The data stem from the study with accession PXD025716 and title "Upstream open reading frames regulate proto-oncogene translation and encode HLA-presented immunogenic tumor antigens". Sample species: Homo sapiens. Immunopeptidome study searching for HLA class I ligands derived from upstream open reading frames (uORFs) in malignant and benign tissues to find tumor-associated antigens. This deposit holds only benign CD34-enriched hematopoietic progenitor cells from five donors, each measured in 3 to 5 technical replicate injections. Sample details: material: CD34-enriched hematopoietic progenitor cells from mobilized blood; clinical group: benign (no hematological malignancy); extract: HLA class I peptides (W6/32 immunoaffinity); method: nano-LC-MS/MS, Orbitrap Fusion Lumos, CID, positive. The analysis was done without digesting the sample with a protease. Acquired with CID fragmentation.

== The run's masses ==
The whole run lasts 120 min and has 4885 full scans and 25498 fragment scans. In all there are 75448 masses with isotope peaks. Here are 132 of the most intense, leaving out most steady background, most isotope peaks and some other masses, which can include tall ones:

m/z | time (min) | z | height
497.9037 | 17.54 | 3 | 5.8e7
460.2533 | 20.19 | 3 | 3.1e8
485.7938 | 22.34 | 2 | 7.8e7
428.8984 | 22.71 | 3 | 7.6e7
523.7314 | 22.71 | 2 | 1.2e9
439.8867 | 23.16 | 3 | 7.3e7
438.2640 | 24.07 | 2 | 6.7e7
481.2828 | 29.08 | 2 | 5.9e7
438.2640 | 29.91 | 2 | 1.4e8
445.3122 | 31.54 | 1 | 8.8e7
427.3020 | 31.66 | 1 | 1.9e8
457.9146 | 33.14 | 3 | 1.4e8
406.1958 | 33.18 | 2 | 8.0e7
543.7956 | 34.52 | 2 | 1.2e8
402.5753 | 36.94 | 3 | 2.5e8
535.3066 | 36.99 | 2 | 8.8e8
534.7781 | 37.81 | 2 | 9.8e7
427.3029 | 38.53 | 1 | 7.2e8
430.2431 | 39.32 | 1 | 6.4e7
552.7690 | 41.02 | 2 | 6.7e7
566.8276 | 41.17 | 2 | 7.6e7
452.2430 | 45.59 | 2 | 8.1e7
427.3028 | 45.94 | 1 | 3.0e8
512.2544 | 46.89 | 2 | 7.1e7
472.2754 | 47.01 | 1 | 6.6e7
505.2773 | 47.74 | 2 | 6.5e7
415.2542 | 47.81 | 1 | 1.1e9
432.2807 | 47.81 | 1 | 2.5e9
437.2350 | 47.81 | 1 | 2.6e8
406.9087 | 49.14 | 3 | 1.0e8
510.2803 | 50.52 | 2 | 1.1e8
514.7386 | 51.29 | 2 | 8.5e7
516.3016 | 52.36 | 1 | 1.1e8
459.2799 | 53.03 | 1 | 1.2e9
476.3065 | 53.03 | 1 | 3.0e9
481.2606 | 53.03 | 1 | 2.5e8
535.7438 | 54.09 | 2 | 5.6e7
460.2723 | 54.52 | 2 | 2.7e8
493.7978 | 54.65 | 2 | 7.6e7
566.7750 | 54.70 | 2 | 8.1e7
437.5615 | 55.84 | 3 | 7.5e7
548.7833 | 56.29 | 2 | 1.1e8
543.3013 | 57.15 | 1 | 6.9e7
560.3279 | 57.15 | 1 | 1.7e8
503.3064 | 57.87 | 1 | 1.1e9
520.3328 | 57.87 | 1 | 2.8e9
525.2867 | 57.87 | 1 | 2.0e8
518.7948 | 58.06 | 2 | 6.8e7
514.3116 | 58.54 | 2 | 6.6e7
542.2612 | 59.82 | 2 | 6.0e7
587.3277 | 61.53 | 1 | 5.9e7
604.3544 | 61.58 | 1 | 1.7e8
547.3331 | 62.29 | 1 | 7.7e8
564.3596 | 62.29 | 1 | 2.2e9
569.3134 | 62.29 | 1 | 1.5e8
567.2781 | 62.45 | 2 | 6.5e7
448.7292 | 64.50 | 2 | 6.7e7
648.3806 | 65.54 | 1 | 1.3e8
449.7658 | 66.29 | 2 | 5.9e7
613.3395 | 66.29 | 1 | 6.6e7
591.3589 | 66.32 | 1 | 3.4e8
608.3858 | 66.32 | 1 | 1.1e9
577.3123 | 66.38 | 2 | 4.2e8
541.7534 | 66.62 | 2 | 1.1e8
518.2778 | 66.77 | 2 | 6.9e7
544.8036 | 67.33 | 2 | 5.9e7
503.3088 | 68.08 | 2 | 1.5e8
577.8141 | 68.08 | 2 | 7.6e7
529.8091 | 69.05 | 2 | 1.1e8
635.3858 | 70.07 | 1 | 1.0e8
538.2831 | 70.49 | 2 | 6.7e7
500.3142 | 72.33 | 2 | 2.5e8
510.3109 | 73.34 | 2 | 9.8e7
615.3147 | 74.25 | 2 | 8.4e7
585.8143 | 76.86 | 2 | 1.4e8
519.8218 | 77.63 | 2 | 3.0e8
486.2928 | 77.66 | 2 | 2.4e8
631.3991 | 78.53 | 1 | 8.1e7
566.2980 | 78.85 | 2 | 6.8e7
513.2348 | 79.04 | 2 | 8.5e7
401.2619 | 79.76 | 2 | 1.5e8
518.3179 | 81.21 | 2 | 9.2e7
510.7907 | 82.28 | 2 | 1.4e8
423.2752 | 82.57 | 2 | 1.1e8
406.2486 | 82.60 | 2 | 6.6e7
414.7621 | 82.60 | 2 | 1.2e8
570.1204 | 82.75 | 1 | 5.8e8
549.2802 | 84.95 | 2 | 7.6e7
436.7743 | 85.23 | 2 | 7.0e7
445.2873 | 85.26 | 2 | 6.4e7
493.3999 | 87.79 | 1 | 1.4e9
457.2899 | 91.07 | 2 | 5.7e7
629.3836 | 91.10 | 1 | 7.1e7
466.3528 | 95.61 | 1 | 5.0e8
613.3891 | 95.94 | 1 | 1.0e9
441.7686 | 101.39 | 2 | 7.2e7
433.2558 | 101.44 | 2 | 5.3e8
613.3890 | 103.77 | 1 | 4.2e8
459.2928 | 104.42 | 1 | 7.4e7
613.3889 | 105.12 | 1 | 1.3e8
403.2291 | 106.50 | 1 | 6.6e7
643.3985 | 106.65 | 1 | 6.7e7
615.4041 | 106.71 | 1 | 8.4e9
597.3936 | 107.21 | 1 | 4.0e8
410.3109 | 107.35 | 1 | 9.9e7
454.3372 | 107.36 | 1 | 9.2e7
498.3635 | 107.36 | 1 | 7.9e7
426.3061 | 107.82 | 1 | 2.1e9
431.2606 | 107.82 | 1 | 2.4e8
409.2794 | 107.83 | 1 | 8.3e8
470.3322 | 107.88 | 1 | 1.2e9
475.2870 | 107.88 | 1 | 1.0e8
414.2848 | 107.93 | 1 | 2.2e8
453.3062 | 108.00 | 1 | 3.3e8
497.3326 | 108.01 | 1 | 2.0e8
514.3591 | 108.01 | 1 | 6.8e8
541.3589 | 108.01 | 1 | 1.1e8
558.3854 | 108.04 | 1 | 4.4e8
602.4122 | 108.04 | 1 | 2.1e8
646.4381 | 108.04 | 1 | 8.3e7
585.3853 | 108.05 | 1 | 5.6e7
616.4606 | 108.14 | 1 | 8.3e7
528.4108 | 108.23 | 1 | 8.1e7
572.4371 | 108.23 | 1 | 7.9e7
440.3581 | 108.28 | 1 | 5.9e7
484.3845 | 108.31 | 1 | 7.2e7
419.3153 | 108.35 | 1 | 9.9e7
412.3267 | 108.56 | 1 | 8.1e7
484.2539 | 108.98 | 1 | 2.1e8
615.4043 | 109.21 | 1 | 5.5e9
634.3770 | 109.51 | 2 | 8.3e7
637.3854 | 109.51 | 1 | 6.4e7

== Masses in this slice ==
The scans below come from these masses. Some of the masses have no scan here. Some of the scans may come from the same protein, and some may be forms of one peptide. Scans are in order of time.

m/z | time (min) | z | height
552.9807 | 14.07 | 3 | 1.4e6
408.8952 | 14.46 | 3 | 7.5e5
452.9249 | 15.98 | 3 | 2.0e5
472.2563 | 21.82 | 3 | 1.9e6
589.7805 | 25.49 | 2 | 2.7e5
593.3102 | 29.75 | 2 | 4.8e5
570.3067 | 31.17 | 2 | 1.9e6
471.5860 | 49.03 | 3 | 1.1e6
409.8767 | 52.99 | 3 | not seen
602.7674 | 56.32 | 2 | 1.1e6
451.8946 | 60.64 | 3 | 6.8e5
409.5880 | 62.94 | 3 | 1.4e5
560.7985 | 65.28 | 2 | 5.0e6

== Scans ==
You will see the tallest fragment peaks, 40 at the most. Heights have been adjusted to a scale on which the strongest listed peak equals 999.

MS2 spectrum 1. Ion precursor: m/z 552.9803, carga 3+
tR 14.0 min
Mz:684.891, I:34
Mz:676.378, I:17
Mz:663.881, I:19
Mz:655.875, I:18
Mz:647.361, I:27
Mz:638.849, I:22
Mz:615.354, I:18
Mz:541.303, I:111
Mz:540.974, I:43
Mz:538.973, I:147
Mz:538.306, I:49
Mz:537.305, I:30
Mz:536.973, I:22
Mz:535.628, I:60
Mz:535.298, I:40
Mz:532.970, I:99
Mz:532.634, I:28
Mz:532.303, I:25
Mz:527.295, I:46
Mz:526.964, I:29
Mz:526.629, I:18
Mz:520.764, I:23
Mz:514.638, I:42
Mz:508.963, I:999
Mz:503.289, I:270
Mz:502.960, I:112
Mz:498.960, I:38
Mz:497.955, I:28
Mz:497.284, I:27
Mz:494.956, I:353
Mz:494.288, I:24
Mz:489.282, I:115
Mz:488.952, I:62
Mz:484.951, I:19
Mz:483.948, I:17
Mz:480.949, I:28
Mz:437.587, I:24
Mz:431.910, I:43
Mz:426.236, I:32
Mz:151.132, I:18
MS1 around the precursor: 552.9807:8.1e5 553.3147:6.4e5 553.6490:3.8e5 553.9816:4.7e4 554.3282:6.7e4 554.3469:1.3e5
Best match: TIGGSRRAAWRRRN
How sure: very weak, 30%
Not ruled out: DRRARKEELRQTV [very weak, 15%]; something unlisted [weak, 55%]
Fragment assignments (best match): 655.875 is y10-H2O++ | 676.378 is b12-NH3++ | 684.891 is b12++

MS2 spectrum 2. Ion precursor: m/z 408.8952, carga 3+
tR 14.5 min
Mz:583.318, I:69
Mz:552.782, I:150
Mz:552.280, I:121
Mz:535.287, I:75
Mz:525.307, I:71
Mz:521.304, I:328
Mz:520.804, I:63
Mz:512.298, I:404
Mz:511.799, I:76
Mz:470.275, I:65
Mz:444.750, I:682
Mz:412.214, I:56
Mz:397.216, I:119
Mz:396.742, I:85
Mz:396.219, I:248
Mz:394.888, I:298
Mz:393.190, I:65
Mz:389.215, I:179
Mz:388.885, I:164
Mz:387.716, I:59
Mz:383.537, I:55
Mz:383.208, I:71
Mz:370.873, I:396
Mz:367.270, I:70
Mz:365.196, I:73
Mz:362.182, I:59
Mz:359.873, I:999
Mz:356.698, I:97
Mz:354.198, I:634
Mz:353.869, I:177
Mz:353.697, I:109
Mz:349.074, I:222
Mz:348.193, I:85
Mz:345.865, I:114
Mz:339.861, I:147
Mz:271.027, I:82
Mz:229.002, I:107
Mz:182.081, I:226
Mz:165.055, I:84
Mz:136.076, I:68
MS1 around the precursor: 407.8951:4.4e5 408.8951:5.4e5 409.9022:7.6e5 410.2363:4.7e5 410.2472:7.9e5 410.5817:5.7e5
Best match: RRAERAYRF
How sure: weak, 60%
Not ruled out: something unlisted [weak, 40%]
Fragment assignments: 136.076 is Imm-Y | 356.698 is y5++ | 412.214 is y6-H2O++ | 521.304 is b8-H2O++

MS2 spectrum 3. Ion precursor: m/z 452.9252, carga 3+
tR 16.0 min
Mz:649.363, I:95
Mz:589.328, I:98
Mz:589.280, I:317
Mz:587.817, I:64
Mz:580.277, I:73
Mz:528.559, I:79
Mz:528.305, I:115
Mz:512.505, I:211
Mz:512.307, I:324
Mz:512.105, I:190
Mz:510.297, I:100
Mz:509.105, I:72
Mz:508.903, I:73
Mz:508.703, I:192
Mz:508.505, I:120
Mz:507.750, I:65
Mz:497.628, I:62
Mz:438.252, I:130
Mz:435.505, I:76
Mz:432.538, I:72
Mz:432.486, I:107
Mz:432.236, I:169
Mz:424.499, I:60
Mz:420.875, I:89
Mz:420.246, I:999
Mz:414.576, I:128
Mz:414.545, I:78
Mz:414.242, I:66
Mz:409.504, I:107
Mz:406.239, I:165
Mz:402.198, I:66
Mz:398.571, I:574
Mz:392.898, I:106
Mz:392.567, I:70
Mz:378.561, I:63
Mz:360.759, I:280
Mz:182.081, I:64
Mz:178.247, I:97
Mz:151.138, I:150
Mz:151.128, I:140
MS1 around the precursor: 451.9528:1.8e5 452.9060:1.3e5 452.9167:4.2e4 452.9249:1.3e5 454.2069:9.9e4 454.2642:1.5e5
Best match: RRNTLQLHRY
How sure: strong, 90%
Not ruled out: none
Fragment assignments: 182.081 is y1 | 510.297 is b8++ | 528.305 is b4

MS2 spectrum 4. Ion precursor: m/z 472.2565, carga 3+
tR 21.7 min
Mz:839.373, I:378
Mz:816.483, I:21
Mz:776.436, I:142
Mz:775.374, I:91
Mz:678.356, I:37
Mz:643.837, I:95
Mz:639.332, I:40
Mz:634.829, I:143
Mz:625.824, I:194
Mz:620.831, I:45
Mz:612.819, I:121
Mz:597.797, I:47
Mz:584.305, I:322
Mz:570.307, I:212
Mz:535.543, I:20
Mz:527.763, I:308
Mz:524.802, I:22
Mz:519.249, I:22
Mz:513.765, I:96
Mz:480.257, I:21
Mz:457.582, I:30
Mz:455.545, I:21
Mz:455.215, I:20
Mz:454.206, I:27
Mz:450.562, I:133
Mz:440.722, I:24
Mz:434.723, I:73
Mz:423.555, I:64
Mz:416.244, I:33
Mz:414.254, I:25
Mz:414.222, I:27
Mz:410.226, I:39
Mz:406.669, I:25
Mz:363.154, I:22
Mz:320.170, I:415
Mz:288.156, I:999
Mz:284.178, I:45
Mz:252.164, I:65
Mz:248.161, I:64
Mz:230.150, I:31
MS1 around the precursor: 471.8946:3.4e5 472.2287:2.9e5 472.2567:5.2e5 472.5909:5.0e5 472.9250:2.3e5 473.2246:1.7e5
Best match: RRNPDTQWITK
How sure: very strong, 99%
Not ruled out: none
Fragment assignments: 230.150 is y2-H2O | 248.161 is y2 | 320.170 is b5++ | 410.226 is b3-NH3 | 434.723 is b7++ | 519.249 is b8-NH3++ | 527.763 is b8++ | 584.305 is b9++ | 620.831 is y10-H2O++ | 625.824 is b10-H2O++ | 634.829 is b10++ | 639.332 is b5 | 776.436 is y6

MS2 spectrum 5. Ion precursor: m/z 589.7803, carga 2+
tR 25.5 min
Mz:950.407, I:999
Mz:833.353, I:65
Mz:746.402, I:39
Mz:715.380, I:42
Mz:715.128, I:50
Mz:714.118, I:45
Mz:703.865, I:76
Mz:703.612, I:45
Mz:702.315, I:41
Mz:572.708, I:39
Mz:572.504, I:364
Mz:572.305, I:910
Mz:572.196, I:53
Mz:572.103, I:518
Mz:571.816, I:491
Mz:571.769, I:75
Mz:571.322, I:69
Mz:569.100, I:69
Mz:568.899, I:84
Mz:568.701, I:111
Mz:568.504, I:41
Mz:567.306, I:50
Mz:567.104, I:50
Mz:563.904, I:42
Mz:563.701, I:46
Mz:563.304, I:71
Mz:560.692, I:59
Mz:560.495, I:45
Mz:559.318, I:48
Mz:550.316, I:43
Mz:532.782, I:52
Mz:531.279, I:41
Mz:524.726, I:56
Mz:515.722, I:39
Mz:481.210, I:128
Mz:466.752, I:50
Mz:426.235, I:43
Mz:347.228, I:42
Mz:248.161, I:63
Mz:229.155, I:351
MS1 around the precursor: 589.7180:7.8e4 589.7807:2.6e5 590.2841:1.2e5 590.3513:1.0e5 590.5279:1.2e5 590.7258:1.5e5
Best match: [Acetyl]-SESSSKSSQPL
How sure: weak, 60%
Not ruled out: SESSSK[Acetyl]SSQPL [very weak, 30%]
Fragment assignments (best match): 229.155 is y2 | 426.235 is y4-H2O | 515.722 is b10-NH3++ | 531.279 is y5 | 746.402 is y7 | 950.407 is b9

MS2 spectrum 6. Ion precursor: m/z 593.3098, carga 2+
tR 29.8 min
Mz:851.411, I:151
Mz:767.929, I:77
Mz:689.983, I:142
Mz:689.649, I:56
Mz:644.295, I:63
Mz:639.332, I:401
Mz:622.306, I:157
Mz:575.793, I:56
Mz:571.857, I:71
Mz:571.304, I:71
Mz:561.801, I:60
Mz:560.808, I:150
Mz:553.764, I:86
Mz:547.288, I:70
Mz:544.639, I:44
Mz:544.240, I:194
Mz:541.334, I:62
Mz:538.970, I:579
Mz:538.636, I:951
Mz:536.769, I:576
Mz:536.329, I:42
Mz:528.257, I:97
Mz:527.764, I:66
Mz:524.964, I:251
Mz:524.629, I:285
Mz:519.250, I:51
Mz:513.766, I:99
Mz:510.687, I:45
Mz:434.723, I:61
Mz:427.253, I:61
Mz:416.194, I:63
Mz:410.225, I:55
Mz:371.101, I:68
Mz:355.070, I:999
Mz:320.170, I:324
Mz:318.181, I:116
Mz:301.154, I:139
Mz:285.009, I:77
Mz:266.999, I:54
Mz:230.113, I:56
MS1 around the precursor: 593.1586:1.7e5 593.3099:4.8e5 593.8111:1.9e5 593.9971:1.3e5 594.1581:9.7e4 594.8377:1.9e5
Relative to scan 4, the neutral mass is about 229.14 Da lighter. Shared peaks include that scan's b5, b5++, b7++ and b8++. Moved by the same mass: scan 4's y6 to 547.288 (y4 here).
Best match: RRNPDTQWI
How sure: very strong, 99%
Not ruled out: none
Fragment assignments: 318.181 is y2 | 320.170 is b5++ | 410.225 is b3-NH3 | 416.194 is internal TQW | 427.253 is b3 | 434.723 is b7++ | 519.250 is b8-NH3++ | 527.764 is b8++ | 547.288 is y4 | 622.306 is b5-NH3 | 639.332 is b5 | 851.411 is b7-NH3

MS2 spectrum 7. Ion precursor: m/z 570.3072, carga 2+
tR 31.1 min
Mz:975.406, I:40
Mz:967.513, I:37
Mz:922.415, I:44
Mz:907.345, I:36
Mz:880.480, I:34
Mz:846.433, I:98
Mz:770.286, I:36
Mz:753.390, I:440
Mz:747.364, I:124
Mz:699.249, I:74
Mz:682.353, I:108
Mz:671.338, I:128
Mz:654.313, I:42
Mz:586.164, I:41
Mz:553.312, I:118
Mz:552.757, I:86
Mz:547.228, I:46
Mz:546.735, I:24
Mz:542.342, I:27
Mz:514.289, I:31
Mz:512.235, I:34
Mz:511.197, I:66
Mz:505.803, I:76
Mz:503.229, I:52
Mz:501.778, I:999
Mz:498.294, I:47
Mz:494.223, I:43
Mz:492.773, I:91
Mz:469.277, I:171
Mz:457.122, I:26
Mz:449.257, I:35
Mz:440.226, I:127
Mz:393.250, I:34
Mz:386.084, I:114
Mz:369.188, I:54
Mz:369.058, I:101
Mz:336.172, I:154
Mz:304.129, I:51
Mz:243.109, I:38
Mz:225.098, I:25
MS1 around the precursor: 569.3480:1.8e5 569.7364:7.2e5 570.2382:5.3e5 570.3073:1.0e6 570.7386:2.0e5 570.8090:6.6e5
Best match: GRWRDILSH
How sure: strong, 90%
Not ruled out: none
Fragment assignments: 225.098 is y2-H2O | 243.109 is y2 | 336.172 is b5++ | 449.257 is b7++ | 469.277 is y4 | 492.773 is b8++ | 654.313 is b5-NH3 | 671.338 is b5 | 880.480 is b7-NH3 | 967.513 is b8-NH3

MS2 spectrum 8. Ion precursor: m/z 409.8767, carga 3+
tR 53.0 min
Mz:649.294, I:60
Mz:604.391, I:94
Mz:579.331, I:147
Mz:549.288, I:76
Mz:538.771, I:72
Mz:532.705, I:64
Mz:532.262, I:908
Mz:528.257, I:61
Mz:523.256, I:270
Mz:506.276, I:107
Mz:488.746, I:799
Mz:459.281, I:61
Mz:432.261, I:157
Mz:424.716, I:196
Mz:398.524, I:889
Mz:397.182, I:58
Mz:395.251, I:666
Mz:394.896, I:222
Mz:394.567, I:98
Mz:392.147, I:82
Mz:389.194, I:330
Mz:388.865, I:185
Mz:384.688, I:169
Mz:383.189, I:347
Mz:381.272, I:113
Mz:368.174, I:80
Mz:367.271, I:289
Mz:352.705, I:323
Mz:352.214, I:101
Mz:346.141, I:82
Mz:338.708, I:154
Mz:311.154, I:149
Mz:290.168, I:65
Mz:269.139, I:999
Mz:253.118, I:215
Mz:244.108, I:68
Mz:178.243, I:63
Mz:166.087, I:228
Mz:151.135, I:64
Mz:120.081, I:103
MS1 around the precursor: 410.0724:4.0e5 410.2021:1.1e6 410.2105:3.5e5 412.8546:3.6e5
Best match: SEREFFVKW
How sure: strong, 90%
Not ruled out: none
Fragment assignments: 120.081 is Imm-F | 290.168 is y4++ | 432.261 is y3 | 506.276 is y7++ | 579.331 is y4 | 649.294 is b5

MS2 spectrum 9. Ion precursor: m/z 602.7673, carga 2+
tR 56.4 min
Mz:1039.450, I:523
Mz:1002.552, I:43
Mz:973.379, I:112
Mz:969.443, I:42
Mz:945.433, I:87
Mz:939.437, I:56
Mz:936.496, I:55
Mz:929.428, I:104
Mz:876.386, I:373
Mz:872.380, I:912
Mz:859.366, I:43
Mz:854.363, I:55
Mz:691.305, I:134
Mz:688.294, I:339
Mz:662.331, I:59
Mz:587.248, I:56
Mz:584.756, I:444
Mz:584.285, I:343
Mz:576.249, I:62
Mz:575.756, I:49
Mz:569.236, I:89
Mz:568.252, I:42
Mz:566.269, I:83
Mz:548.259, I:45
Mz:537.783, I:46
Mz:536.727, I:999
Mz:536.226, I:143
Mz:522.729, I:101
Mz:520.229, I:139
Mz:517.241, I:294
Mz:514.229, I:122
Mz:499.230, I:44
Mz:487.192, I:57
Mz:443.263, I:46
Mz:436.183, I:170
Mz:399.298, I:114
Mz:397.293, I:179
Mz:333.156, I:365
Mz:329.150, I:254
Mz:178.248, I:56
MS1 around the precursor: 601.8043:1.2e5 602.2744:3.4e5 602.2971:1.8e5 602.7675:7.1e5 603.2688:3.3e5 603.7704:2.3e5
Best match: FANPSSSGQYF
How sure: very strong, 99%
Not ruled out: none
Fragment assignments: 329.150 is y2 | 333.156 is b3 | 436.183 is internal SGQY | 499.230 is b5-H2O | 514.229 is y4 | 517.241 is b5 | 587.248 is b6-NH3 | 688.294 is y6 | 691.305 is b7 | 854.363 is y8-H2O | 859.366 is b9-NH3 | 872.380 is y8 | 876.386 is b9 | 1039.450 is b10

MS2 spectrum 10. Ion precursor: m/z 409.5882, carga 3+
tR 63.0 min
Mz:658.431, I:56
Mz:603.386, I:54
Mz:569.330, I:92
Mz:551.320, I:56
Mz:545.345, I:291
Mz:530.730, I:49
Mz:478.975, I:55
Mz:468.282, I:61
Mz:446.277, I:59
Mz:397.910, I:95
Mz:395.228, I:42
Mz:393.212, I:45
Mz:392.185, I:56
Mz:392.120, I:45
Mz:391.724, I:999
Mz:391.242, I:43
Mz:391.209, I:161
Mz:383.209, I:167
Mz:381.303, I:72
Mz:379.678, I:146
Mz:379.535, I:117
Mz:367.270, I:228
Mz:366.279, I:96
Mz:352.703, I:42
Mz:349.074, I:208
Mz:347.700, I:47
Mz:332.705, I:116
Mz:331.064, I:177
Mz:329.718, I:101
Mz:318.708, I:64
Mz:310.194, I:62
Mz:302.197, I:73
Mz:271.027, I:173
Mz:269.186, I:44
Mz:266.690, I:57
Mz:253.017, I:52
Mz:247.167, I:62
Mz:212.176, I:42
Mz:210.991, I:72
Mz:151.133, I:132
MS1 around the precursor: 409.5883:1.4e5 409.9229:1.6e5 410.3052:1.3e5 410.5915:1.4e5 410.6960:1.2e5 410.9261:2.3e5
Best match: KEPLTIVKLW
How sure: strong, 90%
Not ruled out: none
Fragment assignments: 329.718 is y5++ | 332.705 is b6-H2O++ | 391.242 is b7++ | 446.277 is y3 | 468.282 is b4 | 545.345 is y4 | 551.320 is b5-H2O | 569.330 is b5 | 658.431 is y5

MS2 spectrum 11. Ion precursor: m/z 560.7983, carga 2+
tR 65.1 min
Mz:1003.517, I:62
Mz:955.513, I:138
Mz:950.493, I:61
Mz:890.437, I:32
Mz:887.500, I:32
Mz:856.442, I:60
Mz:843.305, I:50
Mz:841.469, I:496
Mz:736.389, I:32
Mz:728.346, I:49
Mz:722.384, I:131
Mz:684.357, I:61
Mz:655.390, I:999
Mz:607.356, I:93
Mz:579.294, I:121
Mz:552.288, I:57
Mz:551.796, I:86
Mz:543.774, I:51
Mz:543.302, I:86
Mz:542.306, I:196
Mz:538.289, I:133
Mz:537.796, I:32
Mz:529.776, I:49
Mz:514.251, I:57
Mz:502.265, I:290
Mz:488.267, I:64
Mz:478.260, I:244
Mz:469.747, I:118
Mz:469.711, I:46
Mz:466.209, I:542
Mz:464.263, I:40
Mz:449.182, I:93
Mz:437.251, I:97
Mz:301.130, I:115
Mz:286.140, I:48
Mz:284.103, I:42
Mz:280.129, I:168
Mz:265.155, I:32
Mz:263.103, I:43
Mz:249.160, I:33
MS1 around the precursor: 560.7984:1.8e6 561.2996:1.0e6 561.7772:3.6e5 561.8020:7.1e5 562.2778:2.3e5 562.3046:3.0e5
Best match: ARSNLIWNF
How sure: very strong, 99%
Not ruled out: none
Fragment assignments: 263.103 is y2-NH3 | 280.129 is y2 | 301.130 is internal WN | 449.182 is y3-NH3 | 466.209 is y3 | 469.747 is b8-NH3++ | 478.260 is b8++ | 542.306 is b5 | 551.796 is prec-H2O++ | 552.288 is prec-NH3++ | 579.294 is y4 | 655.390 is b6 | 841.469 is b7 | 955.513 is b8
Probable co-eluting peptide: GLDVEDVKFV, charge 2, m/z 560.80; its peaks: 265.155 is y2 | 286.140 is b3 | 514.251 is b5 | 728.346 is b7 | 736.389 is y6 | 856.442 is b8 | 1003.517 is b9

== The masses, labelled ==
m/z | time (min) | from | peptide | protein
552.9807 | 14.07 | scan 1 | TIGGSRRAAWRRRN (only a guess) | RPL15, if the peptide is right
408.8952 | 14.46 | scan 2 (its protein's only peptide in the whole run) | RRAERAYRF (uncertain) | NLRP6, if the peptide is right (rests on one peptide)
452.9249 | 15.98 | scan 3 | RRNTLQLHRY | RPL15
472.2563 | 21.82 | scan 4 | RRNPDTQWITK | RPL15
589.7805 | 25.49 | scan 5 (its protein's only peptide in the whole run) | [Acetyl]-SESSSKSSQPL (site uncertain) | HMGA1 (rests on one peptide)
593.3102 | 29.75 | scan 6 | RRNPDTQWI | RPL15
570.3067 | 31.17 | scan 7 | GRWRDILSH | CHD8
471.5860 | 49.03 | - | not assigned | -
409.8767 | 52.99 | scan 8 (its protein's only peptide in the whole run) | SEREFFVKW | CHD3 (rests on one peptide)
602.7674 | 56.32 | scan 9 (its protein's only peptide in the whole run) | FANPSSSGQYF | PPP4R1 (rests on one peptide)
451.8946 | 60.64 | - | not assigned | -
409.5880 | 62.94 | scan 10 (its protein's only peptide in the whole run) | KEPLTIVKLW | TSEN2 (rests on one peptide)
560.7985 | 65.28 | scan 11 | ARSNLIWNF | DNAJC13

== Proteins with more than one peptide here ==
- Scans 3, 4 and 6: 3 peptides of Large ribosomal subunit protein eL15 (RPL15, P61313). These scans cover residues 143-153 and 194-203 of its 204 residues. Scan 1 may belong here too.